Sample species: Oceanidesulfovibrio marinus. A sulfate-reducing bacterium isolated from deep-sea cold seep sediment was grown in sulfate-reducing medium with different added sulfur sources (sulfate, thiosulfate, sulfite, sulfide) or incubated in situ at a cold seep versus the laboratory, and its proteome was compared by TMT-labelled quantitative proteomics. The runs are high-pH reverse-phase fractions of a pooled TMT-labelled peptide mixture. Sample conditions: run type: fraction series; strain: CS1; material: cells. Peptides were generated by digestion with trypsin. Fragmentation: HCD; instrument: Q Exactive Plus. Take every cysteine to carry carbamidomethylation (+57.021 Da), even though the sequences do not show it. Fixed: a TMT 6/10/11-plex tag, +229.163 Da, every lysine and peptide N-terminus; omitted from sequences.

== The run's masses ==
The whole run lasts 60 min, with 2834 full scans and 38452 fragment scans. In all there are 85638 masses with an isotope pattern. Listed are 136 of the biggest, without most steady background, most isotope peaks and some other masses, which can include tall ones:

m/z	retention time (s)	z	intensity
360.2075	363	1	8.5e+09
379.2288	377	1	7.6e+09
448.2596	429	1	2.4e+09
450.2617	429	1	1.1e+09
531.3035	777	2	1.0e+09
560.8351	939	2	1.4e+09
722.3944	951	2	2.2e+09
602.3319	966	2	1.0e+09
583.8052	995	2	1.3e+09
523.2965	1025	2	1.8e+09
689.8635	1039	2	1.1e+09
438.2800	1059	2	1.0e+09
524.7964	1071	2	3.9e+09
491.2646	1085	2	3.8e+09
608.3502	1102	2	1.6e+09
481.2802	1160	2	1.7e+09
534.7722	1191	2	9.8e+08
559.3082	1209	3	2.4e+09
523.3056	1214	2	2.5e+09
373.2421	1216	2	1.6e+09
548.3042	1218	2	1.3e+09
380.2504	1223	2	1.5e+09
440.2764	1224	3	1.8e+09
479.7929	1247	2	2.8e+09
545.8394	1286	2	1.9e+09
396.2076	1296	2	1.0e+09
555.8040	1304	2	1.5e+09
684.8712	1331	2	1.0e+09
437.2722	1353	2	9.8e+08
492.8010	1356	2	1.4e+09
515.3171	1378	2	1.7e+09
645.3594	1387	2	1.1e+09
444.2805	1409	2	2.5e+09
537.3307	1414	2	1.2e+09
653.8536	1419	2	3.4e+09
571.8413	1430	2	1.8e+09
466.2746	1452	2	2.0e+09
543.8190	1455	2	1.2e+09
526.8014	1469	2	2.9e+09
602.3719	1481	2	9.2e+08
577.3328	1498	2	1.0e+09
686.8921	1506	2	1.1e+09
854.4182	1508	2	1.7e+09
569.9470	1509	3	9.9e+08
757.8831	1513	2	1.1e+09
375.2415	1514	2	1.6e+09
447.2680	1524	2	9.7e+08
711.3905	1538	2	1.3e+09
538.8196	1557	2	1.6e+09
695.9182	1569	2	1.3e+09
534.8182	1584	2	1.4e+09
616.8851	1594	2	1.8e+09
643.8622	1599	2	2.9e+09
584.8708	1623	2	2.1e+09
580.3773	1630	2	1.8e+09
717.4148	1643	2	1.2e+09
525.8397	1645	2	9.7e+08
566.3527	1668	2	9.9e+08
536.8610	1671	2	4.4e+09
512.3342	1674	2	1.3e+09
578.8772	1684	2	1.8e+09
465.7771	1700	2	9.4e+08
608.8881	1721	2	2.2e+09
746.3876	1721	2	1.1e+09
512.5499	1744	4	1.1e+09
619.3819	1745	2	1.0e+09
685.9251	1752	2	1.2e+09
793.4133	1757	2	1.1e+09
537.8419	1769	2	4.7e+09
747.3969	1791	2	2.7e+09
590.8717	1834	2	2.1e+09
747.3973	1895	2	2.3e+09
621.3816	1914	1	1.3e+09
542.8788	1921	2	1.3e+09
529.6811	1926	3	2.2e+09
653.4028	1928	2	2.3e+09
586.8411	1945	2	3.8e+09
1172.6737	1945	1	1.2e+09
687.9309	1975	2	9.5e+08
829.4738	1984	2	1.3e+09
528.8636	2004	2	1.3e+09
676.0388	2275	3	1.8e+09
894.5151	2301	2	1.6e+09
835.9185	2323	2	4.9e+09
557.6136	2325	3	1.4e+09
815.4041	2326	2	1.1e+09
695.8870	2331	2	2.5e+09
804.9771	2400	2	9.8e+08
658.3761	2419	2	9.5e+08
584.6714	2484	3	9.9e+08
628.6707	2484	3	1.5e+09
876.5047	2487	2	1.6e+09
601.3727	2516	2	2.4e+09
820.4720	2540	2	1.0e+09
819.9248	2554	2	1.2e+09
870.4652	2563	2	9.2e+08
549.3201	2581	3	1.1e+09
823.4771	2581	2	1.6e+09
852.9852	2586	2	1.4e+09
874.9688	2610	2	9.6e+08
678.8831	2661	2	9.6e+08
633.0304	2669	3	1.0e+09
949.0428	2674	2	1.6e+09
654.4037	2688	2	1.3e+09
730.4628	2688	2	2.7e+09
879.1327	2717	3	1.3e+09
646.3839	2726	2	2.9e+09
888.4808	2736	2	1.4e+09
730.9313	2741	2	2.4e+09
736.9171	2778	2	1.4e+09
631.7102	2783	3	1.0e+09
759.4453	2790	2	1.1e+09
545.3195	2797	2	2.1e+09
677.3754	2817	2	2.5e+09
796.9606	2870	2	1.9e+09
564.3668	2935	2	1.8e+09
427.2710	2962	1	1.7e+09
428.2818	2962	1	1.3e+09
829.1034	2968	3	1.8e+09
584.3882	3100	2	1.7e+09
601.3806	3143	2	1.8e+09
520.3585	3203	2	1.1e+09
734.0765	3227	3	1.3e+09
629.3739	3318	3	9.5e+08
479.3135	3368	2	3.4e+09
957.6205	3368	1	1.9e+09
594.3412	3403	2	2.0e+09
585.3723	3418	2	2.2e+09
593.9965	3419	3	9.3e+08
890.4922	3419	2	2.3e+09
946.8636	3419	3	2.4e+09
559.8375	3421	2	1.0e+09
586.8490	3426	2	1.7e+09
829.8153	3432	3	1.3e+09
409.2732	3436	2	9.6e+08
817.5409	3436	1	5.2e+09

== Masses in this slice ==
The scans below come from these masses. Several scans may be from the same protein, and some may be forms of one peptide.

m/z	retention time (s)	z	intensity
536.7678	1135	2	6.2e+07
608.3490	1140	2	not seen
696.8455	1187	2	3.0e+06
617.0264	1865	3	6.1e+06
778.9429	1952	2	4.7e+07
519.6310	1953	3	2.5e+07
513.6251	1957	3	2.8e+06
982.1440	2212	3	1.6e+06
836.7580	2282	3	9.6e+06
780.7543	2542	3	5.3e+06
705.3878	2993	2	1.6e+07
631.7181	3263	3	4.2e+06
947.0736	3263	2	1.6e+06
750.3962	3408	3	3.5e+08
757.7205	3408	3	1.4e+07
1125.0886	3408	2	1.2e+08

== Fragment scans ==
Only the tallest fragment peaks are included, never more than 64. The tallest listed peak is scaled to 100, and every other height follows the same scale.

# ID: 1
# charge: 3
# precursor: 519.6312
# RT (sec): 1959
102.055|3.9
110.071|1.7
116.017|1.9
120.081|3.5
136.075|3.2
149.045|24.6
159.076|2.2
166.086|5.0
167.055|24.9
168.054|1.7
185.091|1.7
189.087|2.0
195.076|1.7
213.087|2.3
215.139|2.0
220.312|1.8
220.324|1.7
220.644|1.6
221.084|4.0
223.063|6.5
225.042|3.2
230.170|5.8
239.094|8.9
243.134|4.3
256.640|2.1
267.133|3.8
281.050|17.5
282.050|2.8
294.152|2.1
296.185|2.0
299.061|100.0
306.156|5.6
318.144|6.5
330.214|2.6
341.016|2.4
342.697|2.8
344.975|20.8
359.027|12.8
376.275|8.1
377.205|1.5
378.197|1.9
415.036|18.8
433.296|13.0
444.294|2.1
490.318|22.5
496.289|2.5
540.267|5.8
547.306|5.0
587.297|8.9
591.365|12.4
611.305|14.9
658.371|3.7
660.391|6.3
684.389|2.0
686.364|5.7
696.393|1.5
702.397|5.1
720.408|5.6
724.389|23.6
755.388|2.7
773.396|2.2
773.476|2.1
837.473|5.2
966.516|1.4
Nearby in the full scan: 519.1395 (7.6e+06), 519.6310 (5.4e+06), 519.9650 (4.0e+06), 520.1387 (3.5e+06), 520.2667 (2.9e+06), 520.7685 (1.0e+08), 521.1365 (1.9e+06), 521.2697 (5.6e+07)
Candidate: M[Oxidation]YAIIETGGK 99%
Protein: Large ribosomal subunit protein bL21 (rplU, A0A6P1ZKK3)
Matched peaks: b4 at 724.389; y3 at 490.318; b3 at 611.305; y2 at 433.296; y4 at 591.365; y1 at 376.275; b4-CH4SO at 660.391; b2 at 540.267; intact tag at 230.170; y5 at 720.408; b5 at 837.473; y5-H2O at 702.397; b3-CH4SO at 547.306; imm. E at 102.055; imm. Y at 136.075; b5-CH4SO at 773.476; y4++ at 296.185; b1 at 377.205; a4 at 696.393; b6 at 966.516

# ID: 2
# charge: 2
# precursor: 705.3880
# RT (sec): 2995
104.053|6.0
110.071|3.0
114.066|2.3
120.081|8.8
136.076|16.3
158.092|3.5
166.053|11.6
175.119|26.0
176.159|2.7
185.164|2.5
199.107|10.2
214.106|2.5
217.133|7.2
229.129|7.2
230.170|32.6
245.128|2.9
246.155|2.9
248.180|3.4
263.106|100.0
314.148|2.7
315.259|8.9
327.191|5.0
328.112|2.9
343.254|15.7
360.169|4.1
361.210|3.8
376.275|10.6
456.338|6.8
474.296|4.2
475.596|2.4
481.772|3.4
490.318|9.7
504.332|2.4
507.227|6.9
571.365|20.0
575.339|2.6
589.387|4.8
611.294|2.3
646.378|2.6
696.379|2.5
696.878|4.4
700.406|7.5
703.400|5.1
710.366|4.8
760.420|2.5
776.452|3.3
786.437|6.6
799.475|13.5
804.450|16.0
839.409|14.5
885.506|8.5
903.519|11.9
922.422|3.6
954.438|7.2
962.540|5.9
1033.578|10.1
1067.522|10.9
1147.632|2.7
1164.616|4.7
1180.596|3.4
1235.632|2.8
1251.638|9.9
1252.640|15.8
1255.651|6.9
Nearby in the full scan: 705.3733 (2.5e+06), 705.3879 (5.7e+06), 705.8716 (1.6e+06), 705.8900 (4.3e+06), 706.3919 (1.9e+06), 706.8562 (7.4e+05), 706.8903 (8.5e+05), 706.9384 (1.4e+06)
Candidate: LLDEVYAMAR 99%
Protein: MCE family protein (DQK91_04095, A0A6P1ZND8)
Matched peaks: intact tag at 230.170; y1 at 175.119; b3 at 571.365; imm. Y at 136.076; b1 at 343.254; y7 at 839.409; b5 at 799.475; y9 at 1067.522; b7 at 1033.578; a1 at 315.259; b4 at 700.406; y8 at 954.438; y2-NH3 at 229.129; b2 at 456.338; imm. M at 104.053; b6 at 962.540; y6 at 710.366; b8 at 1164.616; precursor-NH3++ at 696.878; y3-NH3 at 360.169; y1-NH3 at 158.092; y2 at 246.155; precursor-H2O++ at 696.379; y5 at 611.294

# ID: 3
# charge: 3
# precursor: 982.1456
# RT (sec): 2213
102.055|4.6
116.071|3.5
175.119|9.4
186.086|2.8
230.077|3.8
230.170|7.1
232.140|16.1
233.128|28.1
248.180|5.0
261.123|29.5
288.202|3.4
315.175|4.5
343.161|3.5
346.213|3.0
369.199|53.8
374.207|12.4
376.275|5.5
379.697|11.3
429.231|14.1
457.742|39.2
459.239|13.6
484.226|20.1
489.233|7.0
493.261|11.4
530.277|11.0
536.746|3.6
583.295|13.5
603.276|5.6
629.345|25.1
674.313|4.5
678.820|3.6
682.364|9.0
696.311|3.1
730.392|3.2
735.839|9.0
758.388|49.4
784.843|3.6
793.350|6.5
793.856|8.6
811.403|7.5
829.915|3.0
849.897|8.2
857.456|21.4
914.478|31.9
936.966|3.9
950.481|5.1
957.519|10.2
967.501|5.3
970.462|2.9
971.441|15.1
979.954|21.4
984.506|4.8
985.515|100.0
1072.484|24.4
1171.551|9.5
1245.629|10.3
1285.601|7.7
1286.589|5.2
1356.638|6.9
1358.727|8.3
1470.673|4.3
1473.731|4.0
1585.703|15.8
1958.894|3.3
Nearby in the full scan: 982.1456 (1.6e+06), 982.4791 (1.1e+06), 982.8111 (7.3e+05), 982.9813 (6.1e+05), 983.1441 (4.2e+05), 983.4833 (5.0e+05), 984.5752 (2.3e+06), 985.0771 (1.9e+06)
Candidate: GGDAVEVGAPYLDNANVTCEVVDHGR at M+1 99%
Protein: Large ribosomal subunit protein bL21 (rplU, A0A6P1ZKK3)
Matched peaks: b9 at 985.515; y3 at 369.199; b6 at 758.388; b8 at 914.478; int(PY) at 261.123; int(PY-CO) at 233.128; b5 at 629.345; y9 at 1072.484; b7 at 857.456; y17++ at 979.954; y4 at 484.226; y2 at 232.140; y14 at 1585.703; y8 at 971.441; b3 at 459.239; y5 at 583.295; int(PYL) at 374.207; b4 at 530.277; b11 at 1245.629; a9 at 957.519; y10 at 1171.551; y1 at 175.119; y13++ at 735.839; y6 at 682.364; y14++ 13C at 793.856; b12 at 1358.727; y15++ at 849.897; y11 at 1285.601; y7 at 811.403; intact tag at 230.170; int(PYLD) at 489.233; y12 at 1356.638; y14++ at 793.350; int(PYLDN) at 603.276; b9-H2O at 967.501; imm. E at 102.055; int(PYLDNA) at 674.313; y13 at 1470.673; b13 at 1473.731; int(DN) at 230.077; y9++ at 536.746; y12++ at 678.820; y14-NH3++ at 784.843; int(LDN) at 343.161; y17 at 1958.894; a6 at 730.392; int(NA) at 186.086

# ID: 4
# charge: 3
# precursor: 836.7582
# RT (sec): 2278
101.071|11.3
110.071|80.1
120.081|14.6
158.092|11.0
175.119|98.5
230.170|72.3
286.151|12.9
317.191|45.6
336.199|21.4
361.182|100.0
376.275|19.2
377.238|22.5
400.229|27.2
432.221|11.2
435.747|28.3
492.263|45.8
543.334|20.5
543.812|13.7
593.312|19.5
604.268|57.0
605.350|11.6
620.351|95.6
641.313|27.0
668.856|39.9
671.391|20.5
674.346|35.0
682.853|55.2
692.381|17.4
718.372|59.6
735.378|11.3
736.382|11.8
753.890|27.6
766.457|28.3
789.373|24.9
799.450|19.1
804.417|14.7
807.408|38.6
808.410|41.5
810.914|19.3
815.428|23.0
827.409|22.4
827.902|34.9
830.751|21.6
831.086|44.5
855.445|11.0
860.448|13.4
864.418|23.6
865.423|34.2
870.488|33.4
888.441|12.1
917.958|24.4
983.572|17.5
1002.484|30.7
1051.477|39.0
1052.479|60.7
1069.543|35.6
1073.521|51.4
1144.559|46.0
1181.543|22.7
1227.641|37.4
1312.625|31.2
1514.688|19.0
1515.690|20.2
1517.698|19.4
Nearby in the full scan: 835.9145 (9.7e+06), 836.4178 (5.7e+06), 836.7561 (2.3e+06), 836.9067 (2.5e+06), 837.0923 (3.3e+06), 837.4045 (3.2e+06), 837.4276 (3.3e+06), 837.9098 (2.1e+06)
Candidate: EALQQAIEDHAANVDIEDAAR 99%
Protein: CocE/NonD family hydrolase (E8L03_08330, A0ABX6NFD2)
Matched peaks: y1 at 175.119; imm. H at 110.071; intact tag at 230.170; b11++ at 718.372; b10++ at 682.853; y10 at 1073.521; y11 at 1144.559; y3 at 317.191; precursor-NH3+++ at 831.086; b9 at 1227.641; y6 at 674.346; b6 at 870.488; y9 at 1002.484; b12++ at 753.890; y12++ at 641.313; y7 at 789.373; b15++ at 917.958; precursor-H2O+++ at 830.751; b4 at 671.391; b3 at 543.334; b13++ at 810.914; b5 at 799.450; b7 at 983.572; b14++ at 860.448; y8 at 888.441; imm. Q at 101.071; y4 at 432.221; y1-NH3 at 158.092
Likely co-fragmented peptide: SFEVDEDGFLQR, 2+, precursor 835.92. Ions: b3 at 593.312; y5 at 620.351; b4 at 692.381; y6 at 735.378; b5 at 807.408; y7 at 864.418; b7 at 1051.477

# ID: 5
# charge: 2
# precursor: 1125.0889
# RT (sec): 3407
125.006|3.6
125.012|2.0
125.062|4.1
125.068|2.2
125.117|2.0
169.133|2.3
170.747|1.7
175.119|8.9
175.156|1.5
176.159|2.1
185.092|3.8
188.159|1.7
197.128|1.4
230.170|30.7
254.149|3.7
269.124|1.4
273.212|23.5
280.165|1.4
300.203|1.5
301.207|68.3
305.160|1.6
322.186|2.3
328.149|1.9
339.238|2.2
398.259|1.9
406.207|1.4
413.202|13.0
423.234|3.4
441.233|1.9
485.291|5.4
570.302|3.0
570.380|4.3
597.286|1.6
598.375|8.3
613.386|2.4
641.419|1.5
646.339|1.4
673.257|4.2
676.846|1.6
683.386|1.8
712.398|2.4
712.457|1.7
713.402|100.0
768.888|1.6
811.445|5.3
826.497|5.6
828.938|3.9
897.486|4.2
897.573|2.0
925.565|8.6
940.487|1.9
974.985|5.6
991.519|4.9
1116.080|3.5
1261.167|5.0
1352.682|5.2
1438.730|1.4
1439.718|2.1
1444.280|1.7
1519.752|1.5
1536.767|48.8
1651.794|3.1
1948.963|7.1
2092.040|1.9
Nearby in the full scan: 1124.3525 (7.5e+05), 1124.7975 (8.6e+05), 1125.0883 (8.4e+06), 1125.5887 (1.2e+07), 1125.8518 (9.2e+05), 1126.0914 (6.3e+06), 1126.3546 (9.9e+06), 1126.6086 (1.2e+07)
Candidate: APSLDPSPESVEQLFTFR 99%
Protein: Nitroreductase (E8L03_02205, A0ABX6NC36)
Matched peaks: b5 at 713.402; b1 at 301.207; y13 at 1536.767; intact tag at 230.170; a1 at 273.212; int(PSLD) at 413.202; y1 at 175.119; b4 at 598.375; y17 at 1948.963; y17++ at 974.985; b3 at 485.291; y6 at 811.445; y11 at 1352.682; a4 at 570.380; b7 at 897.486; int(PS) at 185.092; precursor-H2O++ at 1116.080; y3 at 423.234; y14 at 1651.794; y4 at 570.302; y2 at 322.186; y12 at 1439.718; y7 at 940.487; b2 at 398.259; y5 at 683.386; y11++ at 676.846; int(PSLDPS) at 597.286; y2-NH3 at 305.160; y13++ at 768.888; y13-NH3 at 1519.752; b12 at 1438.730; y3-NH3 at 406.207

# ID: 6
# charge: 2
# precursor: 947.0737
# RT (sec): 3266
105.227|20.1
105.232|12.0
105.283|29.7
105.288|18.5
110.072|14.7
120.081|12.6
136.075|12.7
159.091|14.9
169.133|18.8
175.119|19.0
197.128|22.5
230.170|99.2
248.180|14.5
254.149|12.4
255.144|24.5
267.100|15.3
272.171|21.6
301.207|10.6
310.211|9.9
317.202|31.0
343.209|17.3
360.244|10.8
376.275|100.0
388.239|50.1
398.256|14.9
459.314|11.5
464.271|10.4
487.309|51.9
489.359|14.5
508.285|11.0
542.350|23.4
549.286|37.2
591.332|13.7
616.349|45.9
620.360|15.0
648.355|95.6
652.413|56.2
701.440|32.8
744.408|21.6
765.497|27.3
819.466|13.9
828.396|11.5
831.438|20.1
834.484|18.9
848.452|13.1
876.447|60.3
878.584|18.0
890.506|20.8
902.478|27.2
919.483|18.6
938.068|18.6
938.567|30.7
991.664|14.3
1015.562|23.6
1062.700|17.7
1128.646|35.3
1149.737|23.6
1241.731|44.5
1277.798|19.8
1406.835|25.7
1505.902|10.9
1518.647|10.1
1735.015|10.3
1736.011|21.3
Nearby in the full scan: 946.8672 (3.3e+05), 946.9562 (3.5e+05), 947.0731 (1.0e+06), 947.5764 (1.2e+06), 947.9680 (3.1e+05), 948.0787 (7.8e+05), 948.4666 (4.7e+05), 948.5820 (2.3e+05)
Candidate: SAVEQSALLLPVLAPR 99%
Protein: CocE/NonD family hydrolase (E8L03_08330, A0ABX6NFD2)
Matched peaks: intact tag at 230.170; y6 at 652.413; b3 at 487.309; b2 at 388.239; b4 at 616.349; b10 at 1241.731; b9 at 1128.646; b1 at 317.202; precursor-H2O++ 13C at 938.567; y7 at 765.497; b7 at 902.478; y13 at 1406.835; y2-NH3 at 255.144; y11 at 1149.737; b8 at 1015.562; int(PV) at 197.128; b5 at 744.408; y2 at 272.171; b6 at 831.438; y12 at 1277.798; y1 at 175.119; int(PV-CO) at 169.133; precursor-H2O++ at 938.068; y8 at 878.584; y10 at 1062.700; y3 at 343.209; y9 at 991.664; a3 at 459.314; y14 at 1505.902; a2 at 360.244; int(LPV) at 310.211

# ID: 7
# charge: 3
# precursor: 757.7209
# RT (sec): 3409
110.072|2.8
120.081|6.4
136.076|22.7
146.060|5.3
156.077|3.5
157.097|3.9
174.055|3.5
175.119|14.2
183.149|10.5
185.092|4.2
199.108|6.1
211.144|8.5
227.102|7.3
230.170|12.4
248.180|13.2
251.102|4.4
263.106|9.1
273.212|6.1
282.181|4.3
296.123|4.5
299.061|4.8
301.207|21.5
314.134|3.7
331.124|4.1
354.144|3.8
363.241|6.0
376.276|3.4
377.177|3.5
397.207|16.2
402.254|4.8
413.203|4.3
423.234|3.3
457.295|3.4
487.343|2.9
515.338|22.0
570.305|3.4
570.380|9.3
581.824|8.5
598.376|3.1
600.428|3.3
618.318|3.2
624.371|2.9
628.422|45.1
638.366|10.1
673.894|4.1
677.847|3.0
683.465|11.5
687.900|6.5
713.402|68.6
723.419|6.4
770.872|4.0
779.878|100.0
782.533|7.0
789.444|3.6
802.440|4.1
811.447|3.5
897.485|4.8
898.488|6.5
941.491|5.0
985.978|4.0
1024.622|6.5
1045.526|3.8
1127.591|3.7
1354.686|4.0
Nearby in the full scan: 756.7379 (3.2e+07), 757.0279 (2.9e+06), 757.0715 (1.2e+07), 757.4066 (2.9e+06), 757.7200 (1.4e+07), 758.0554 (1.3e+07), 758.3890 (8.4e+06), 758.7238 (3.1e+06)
Candidate: APSLDPSPESVEQLFTFR + a sodium ion in place of a proton (+21.982 Da) (site open) 40%
Protein: Nitroreductase (E8L03_02205, A0ABX6NC36), if the peptide is right
Matched peaks: y13++ at 779.878; b5 at 713.402; b1 at 301.207; y1 at 175.119; intact tag at 230.170; a4 at 570.380; imm. F at 120.081; a1 at 273.212; b7 at 897.485; int(PSLD) at 413.203; int(PS) at 185.092; y17++ at 985.978; y13-H2O++ at 770.872; int(PS-CO) at 157.097; y6 at 811.447; y4 at 570.305; a3 at 457.295; y3 at 423.234; b4 at 598.376

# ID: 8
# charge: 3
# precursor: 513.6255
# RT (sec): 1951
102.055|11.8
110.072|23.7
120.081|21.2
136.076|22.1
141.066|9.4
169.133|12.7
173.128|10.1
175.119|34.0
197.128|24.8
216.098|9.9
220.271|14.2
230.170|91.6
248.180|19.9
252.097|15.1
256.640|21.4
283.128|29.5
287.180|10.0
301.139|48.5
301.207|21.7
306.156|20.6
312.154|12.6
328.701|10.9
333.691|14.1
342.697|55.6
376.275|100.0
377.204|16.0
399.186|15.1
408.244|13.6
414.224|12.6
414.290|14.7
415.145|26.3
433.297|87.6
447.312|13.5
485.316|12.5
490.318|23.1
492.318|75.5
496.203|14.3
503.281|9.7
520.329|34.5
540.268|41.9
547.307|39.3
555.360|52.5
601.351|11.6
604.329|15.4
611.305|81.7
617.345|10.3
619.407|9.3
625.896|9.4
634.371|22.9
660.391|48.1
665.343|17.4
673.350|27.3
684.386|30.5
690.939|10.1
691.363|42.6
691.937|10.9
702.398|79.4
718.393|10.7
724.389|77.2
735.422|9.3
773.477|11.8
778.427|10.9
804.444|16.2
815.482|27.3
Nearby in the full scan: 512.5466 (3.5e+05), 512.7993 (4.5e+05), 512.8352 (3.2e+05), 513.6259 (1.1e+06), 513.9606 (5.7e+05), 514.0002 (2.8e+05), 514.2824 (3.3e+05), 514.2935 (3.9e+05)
Against scan 1, this peptide measures about 18.02 Da lighter. Shared peaks include that scan's b1, b2, b3, b4, y1, y2 and y3. Moved by the same mass, divided by the ion's charge: scan 1's y4++ to 287.180, y5 to 702.398.
Candidate: M[Oxidation]YAIIET[Dehydrated]GGK 80%; or M[Oxidation]YAIIE[Dehydrated]TGGK 10%
The doubt is over which residue is modified.
Protein: Large ribosomal subunit protein bL21 (rplU, A0A6P1ZKK3)
Matched peaks, assuming the first: y1 at 376.275; intact tag at 230.170; y2 at 433.297; b3 at 611.305; y5 at 702.398; b4 at 724.389; y5-H2O++ at 342.697; b4-CH4SO at 660.391; b2 at 540.268; b3-CH4SO at 547.307; y5-H2O at 684.386; y6 at 815.482; y3 at 490.318; imm. Y at 136.076; b1 at 377.204; y6++ at 408.244; imm. E at 102.055; b5-CH4SO at 773.477; y4++ at 287.180

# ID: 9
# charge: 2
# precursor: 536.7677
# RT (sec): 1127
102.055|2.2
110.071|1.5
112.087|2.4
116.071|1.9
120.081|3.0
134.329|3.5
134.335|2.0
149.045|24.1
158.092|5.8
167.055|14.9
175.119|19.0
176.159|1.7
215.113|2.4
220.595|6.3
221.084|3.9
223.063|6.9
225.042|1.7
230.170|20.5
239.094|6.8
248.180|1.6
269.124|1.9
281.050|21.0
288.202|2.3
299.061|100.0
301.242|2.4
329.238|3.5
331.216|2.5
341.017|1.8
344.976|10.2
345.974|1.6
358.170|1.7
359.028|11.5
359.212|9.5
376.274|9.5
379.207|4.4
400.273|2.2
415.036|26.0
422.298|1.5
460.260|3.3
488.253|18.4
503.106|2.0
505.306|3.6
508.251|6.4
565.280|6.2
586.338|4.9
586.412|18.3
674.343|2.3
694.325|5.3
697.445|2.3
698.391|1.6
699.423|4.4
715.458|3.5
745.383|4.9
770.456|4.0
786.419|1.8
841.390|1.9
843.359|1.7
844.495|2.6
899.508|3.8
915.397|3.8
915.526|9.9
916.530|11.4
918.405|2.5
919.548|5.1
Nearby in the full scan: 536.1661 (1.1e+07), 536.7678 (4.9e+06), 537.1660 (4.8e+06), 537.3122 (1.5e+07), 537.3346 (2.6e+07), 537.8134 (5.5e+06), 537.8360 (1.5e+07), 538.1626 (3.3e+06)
Candidate: YGDEFGR 90%
Protein: Glycine betaine ABC transporter substrate-binding protein (E8L03_18635, A0ABX6NLA8)
Matched peaks: intact tag at 230.170; y1 at 175.119; y4 at 508.251; b3 at 565.280; y1-NH3 at 158.092; b4 at 694.325; y3 at 379.207; imm. F at 120.081; imm. R-NH3 at 112.087; y2-NH3 at 215.113; imm. E at 102.055; b5 at 841.390

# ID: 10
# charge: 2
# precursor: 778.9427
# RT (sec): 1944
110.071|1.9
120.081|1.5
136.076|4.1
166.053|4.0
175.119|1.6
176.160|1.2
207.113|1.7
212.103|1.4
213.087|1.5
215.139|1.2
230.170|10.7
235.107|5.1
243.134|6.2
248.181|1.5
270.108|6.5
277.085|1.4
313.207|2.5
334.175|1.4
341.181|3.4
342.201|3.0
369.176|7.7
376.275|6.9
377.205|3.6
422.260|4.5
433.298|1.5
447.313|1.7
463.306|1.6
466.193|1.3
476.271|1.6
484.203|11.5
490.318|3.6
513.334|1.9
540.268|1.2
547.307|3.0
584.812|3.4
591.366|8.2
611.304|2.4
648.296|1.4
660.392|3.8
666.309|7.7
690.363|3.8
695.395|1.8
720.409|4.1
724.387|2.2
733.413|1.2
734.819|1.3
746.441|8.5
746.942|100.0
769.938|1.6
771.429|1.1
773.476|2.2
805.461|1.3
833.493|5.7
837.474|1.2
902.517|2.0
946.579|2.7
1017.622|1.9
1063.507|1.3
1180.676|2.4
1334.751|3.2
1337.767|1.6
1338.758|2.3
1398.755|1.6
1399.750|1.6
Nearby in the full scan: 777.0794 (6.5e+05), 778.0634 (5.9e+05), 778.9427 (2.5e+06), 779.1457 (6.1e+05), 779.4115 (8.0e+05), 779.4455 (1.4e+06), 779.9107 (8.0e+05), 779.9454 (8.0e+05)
Same neutral mass as scan 1, in a different charge state and at about the same time. Shared peaks include scan 1's b3, b4, b5, y1, y2, y3, y4 and y5.
Candidate: M[Oxidation]YAIIETGGK 99%
Protein: Large ribosomal subunit protein bL21 (rplU, A0A6P1ZKK3)
Matched peaks: precursor-CH4SO++ at 746.942; intact tag at 230.170; y4 at 591.366; y1 at 376.275; y6 at 833.493; imm. Y at 136.076; y5 at 720.409; b4-CH4SO at 660.392; y3 at 490.318; b1 at 377.205; b3-CH4SO at 547.307; y7 at 946.579; y9 at 1180.676; b3 at 611.304; b4 at 724.387; b5-CH4SO at 773.476; b6-CH4SO at 902.517; y8 at 1017.622; precursor-H2O++ at 769.938; b2-CH4SO at 476.271; y2 at 433.298; b2 at 540.268; b5 at 837.474

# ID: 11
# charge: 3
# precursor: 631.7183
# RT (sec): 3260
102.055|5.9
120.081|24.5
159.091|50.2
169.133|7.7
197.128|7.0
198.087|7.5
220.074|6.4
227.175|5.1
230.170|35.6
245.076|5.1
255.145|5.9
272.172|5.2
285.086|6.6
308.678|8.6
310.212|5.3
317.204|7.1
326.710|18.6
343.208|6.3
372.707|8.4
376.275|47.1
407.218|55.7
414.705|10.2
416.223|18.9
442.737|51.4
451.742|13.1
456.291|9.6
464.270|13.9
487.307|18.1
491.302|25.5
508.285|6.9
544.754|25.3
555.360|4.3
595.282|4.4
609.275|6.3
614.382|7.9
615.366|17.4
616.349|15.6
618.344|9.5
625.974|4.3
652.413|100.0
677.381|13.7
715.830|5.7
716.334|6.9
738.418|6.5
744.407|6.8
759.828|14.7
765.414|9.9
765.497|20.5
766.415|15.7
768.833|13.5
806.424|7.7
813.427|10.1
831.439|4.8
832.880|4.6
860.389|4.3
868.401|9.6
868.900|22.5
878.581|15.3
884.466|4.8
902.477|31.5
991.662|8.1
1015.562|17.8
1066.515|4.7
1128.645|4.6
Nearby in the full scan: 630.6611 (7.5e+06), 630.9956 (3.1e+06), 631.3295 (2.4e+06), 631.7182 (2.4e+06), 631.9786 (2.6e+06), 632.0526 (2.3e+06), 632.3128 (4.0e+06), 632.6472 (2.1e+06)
The same neutral mass as scan 6, in a different charge state and at about the same time. Recurring here: that scan's b8, b9, y2, y3, y6, y7, y8 and y9.
Candidate: SAVEQSALLLPVLAPR 99%
Protein: CocE/NonD family hydrolase (E8L03_08330, A0ABX6NFD2)
Matched peaks: y6 at 652.413; intact tag at 230.170; b7 at 902.477; y7 at 765.497; y6++ at 326.710; b3 at 487.307; b8 at 1015.562; b4 at 616.349; y8 at 878.581; b6-H2O at 813.427; y4 at 456.291; y9 at 991.662; b1 at 317.204; b5 at 744.407; y3 at 343.208; y2-NH3 at 255.145; imm. E at 102.055; int(LPV) at 310.212; y2 at 272.172; b7-H2O at 884.466; b6 at 831.439; b9 at 1128.645; y5 at 555.360

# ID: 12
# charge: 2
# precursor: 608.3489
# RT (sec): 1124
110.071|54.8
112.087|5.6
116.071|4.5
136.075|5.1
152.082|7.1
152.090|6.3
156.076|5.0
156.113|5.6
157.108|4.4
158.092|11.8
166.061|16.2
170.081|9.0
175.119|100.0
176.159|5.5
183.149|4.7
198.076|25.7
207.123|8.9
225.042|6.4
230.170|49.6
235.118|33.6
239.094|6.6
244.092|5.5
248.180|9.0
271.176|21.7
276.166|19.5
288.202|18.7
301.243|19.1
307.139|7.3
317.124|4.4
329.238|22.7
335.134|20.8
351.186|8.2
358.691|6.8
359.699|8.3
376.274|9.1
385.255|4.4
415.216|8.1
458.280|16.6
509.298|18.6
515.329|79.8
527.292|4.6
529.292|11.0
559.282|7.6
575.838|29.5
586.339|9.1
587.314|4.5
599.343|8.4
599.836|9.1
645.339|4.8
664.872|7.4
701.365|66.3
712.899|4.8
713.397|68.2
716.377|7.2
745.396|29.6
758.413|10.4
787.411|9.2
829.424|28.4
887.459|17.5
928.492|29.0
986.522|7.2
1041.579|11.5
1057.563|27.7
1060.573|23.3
Candidate: VEQDQVIR 99%
Protein: Large ribosomal subunit protein bL21 (rplU, A0A6P1ZKK3)
Matched peaks: y1 at 175.119; y4 at 515.329; b4 at 701.365; intact tag at 230.170; b6 at 928.492; b5 at 829.424; b1 at 329.238; y2-NH3 at 271.176; a1 at 301.243; y2 at 288.202; y7 at 887.459; b2 at 458.280; y1-NH3 at 158.092; b7 at 1041.579; y6 at 758.413; precursor-NH3++ at 599.836; b3 at 586.339; precursor-H2O++ at 599.343; imm. R-NH3 at 112.087; int(QD) at 244.092; y1-H2O at 157.108

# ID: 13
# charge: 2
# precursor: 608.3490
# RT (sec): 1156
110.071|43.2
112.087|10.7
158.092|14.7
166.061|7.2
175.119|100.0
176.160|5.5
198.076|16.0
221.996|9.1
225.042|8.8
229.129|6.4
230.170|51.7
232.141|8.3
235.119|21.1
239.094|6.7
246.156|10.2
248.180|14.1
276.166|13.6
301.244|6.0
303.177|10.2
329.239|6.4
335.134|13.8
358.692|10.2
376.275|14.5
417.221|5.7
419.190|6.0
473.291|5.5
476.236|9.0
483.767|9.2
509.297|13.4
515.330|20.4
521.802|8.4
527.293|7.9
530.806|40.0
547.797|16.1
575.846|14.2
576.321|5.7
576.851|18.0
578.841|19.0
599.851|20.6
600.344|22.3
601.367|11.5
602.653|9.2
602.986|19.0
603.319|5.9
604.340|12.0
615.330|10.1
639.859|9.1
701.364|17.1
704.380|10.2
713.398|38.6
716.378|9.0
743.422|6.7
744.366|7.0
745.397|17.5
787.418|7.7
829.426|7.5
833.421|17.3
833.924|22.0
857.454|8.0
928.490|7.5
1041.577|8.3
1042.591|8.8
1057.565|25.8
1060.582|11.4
The same precursor as scan 12. Recurring here: scan 12's b1, b4, b5, b6, b7, y1 and y4.
Candidate: VEQDQVIR 98%
Protein: Large ribosomal subunit protein bL21 (rplU, A0A6P1ZKK3)
Matched peaks: y1 at 175.119; intact tag at 230.170; y4 at 515.330; b4 at 701.364; y1-NH3 at 158.092; imm. R-NH3 at 112.087; b7 at 1041.577; b6 at 928.490; b5 at 829.426; b1 at 329.239; a1 at 301.244

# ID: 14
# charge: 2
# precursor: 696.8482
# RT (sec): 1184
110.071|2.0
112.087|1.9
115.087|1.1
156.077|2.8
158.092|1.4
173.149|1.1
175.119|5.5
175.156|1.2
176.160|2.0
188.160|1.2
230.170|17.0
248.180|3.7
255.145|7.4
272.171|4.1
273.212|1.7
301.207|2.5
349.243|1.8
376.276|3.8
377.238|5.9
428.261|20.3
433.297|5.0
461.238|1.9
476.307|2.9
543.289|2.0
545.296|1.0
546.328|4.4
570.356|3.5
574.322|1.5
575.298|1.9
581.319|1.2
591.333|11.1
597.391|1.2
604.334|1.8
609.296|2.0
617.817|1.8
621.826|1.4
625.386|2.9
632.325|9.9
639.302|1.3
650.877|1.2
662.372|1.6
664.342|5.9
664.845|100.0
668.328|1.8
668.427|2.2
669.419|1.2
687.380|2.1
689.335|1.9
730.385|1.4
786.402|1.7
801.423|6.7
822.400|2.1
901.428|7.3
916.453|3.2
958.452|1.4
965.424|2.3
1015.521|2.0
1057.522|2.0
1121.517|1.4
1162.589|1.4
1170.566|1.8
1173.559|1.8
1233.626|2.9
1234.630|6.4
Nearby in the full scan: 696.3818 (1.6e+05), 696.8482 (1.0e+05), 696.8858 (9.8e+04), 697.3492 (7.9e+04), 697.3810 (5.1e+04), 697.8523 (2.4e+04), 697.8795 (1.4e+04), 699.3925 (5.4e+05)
Candidate: ACIM[Oxidation]EDGVPR 99%
Protein: HD domain-containing protein (DQK91_01920, A0A6P1ZL83)
Matched peaks: precursor-CH4SO++ at 664.845; y4 at 428.261; intact tag at 230.170; y2-NH3 at 255.145; b6-CH4SO at 901.428; y1 at 175.119; a3 at 546.328; y2 at 272.171; b1 at 301.207; b6 at 965.424; y5 at 543.289; b8-CH4SO at 1057.522; b2 at 461.238; imm. R-NH3 at 112.087; a1 at 273.212; b5-CH4SO at 786.402; b3 at 574.322; b8 at 1121.517; y1-NH3 at 158.092; b7-CH4SO at 958.452

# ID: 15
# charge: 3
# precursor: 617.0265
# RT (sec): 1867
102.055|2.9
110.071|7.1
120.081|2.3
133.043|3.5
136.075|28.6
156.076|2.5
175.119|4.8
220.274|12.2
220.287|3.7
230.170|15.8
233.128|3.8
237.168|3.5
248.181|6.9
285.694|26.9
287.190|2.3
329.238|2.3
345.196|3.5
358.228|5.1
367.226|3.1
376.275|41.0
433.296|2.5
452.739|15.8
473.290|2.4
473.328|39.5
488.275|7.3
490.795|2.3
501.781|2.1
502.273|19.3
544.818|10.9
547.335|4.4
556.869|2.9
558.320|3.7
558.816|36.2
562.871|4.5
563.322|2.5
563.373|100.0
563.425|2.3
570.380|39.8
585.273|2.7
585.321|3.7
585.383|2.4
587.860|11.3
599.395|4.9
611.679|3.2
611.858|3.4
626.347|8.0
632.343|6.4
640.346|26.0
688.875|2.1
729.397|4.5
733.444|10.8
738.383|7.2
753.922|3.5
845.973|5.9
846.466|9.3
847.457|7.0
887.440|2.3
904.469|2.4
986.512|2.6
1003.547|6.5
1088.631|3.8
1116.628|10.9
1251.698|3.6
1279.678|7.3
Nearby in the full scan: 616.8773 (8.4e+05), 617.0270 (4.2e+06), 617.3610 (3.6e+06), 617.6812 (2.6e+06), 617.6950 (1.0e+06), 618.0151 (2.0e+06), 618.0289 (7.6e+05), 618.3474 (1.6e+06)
Candidate: ERPYEVIYPPK 98%
Protein: MCE family protein (DQK91_04095, A0A6P1ZND8)
Matched peaks: y1 at 376.275; y3 at 570.380; y2 at 473.328; b7++ at 558.816; imm. Y at 136.075; y3++ at 285.694; b8++ at 640.346; b6++ at 502.273; b5++ at 452.739; intact tag at 230.170; b7 at 1116.628; y4 at 733.444; b8 at 1279.678; b6 at 1003.547; a7 at 1088.631; a8 at 1251.698; y2++ at 237.168; y4++ at 367.226; imm. E at 102.055; b6-NH3 at 986.512; b5 at 904.469; b5-NH3 at 887.440; b9++ at 688.875

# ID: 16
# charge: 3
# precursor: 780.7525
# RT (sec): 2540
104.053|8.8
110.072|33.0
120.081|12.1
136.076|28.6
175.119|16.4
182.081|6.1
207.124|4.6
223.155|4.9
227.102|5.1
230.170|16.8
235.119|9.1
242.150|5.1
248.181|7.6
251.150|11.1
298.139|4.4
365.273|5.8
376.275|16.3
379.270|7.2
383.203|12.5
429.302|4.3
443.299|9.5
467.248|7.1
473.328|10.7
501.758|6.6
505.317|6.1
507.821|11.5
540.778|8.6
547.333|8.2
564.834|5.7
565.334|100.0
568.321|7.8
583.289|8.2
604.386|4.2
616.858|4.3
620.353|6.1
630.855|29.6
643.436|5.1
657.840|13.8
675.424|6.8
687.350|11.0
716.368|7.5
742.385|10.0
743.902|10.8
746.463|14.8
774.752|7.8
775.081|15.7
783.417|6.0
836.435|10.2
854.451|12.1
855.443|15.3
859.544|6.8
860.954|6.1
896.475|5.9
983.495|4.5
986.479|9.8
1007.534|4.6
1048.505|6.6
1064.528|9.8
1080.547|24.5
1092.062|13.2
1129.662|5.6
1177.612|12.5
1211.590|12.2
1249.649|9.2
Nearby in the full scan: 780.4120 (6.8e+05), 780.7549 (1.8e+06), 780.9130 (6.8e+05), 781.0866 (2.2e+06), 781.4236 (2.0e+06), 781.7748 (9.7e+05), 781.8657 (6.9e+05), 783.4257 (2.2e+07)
Candidate: KGLQEDMPEAYAFLNR 99%
Protein: Glycine betaine ABC transporter substrate-binding protein (E8L03_18635, A0ABX6NLA8)
Matched peaks: b6++ at 565.334; b7++ at 630.855; imm. Y at 136.076; y9 at 1080.547; intact tag at 230.170; y1 at 175.119; precursor-NH3+++ at 775.081; y10 at 1211.590; imm. F at 120.081; y7 at 854.451; b5++ at 507.821; b9++ at 743.902; b4++ at 443.299; imm. M at 104.053; y9++ at 540.778; precursor-H2O+++ at 774.752; b3++ at 379.270; y5 at 620.353; b11++ at 860.954; y6 at 783.417; b12++ at 896.475; b6 at 1129.662; int(LQ) at 242.150; int(PE) at 227.102; y8 at 983.495; int(PEA) at 298.139
Likely co-fragmented peptide: TVVAYDELEPHIAAVEK, 3+, precursor 781.44. Ions: y1 at 376.275; y2 at 505.317; y3 at 604.386; y4 at 675.424; y5 at 746.463; y6 at 859.544; b9 at 1249.649

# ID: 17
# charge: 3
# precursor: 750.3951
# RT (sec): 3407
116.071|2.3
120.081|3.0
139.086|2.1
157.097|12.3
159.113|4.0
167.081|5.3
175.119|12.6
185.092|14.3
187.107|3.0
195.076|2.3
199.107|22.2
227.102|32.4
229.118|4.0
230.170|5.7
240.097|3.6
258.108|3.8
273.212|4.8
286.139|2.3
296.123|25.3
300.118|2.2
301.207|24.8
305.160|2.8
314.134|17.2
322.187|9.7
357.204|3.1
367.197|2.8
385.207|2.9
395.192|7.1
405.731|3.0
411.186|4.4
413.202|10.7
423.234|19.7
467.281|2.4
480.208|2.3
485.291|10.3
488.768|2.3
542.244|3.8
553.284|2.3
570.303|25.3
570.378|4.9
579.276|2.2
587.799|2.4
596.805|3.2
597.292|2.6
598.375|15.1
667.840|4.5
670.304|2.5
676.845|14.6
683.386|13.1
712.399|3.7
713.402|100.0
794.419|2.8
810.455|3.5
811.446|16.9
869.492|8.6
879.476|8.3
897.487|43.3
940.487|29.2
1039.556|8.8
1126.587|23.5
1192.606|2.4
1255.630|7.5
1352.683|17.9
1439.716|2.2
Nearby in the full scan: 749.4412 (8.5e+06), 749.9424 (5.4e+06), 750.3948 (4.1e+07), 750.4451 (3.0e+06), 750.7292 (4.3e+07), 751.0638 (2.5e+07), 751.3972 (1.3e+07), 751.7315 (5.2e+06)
Same neutral mass as scan 5, at another charge and at about the same time. The peaks in common include that scan's y3, y4, y5, y6, y7, y11, y11++ and y12.
Candidate: APSLDPSPESVEQLFTFR 99%
Protein: Nitroreductase (E8L03_02205, A0ABX6NC36)
Matched peaks: b5 at 713.402; b7 at 897.487; int(PE) at 227.102; y7 at 940.487; int(SPE-H2O) at 296.123; y4 at 570.303; b1 at 301.207; y9 at 1126.587; int(PE-CO) at 199.107; y3 at 423.234; y11 at 1352.683; int(SPE) at 314.134; y6 at 811.446; b4 at 598.375; y11++ at 676.845; int(PS) at 185.092; y5 at 683.386; y1 at 175.119; int(PS-CO) at 157.097; int(PSLD) at 413.202; b3 at 485.291; y2 at 322.187; y8 at 1039.556; a7 at 869.492; b7-H2O at 879.476; y10 at 1255.630; intact tag at 230.170; int(PS-H2O) at 167.081; a4 at 570.378; a1 at 273.212; y11-H2O++ at 667.840; int(PSPE) at 411.186; int(SV-CO) at 159.113; int(LD) at 229.118; int(EQ) at 258.108; int(PESVE) at 542.244; int(EQ-H2O) at 240.097; b6 at 810.455; imm. F at 120.081; int(SV) at 187.107; y2-NH3 at 305.160; y6-NH3 at 794.419; int(PESVEQ) at 670.304; b10-H2O at 1192.606; b3-H2O at 467.281; int(DPS) at 300.118; y12 at 1439.716

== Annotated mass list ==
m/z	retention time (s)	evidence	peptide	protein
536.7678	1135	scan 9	YGDEFGR	Glycine betaine ABC transporter substrate-binding protein (A0ABX6NLA8)
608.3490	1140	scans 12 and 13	VEQDQVIR	rplU
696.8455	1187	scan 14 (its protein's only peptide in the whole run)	ACIM[Oxidation]EDGVPR	HD domain-containing protein (A0A6P1ZL83) (rests on one peptide)
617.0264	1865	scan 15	ERPYEVIYPPK	MCE family protein (A0A6P1ZND8)
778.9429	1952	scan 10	M[Oxidation]YAIIETGGK	rplU
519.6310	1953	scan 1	M[Oxidation]YAIIETGGK	rplU
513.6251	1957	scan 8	M[Oxidation]YAIIET[Dehydrated]GGK (site uncertain)	rplU
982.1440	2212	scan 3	GGDAVEVGAPYLDNANVTCEVVDHGR at M+1	rplU
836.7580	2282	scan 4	EALQQAIEDHAANVDIEDAAR	CocE/NonD family hydrolase (A0ABX6NFD2)
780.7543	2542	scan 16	KGLQEDMPEAYAFLNR	Glycine betaine ABC transporter substrate-binding protein (A0ABX6NLA8)
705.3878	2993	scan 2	LLDEVYAMAR	MCE family protein (A0A6P1ZND8)
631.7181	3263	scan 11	SAVEQSALLLPVLAPR	CocE/NonD family hydrolase (A0ABX6NFD2)
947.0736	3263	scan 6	SAVEQSALLLPVLAPR	CocE/NonD family hydrolase (A0ABX6NFD2)
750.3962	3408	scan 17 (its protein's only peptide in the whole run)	APSLDPSPESVEQLFTFR	Nitroreductase (A0ABX6NC36) (rests on one peptide)
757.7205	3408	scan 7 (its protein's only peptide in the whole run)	APSLDPSPESVEQLFTFR and a sodium ion in place of a proton (+21.982 Da), position not fixed by the fragments (only a guess)	Nitroreductase (A0ABX6NC36), if the peptide is right (rests on one peptide)
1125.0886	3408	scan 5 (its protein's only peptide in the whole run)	APSLDPSPESVEQLFTFR	Nitroreductase (A0ABX6NC36) (rests on one peptide)

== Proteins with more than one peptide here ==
- Scans 1, 3, 8, 10, 12 and 13: 3 peptides of Large ribosomal subunit protein bL21 (rplU, A0A6P1ZKK3). These scans cover residues 1-10, 14-21 and 42-67 of its 101 residues.
- Scans 2 and 15: 2 peptides of MCE family protein (DQK91_04095, A0A6P1ZND8). These scans cover residues 273-282 and 293-303 of its 306 residues.
- Scans 4, 6 and 11: 2 peptides of CocE/NonD family hydrolase (E8L03_08330, A0ABX6NFD2). These scans cover residues 283-303 and 629-644 of its 654 residues.
- Scans 9 and 16: 2 peptides of Glycine betaine ABC transporter substrate-binding protein (E8L03_18635, A0ABX6NLA8). These scans cover residues 157-163 and 252-267 of its 310 residues.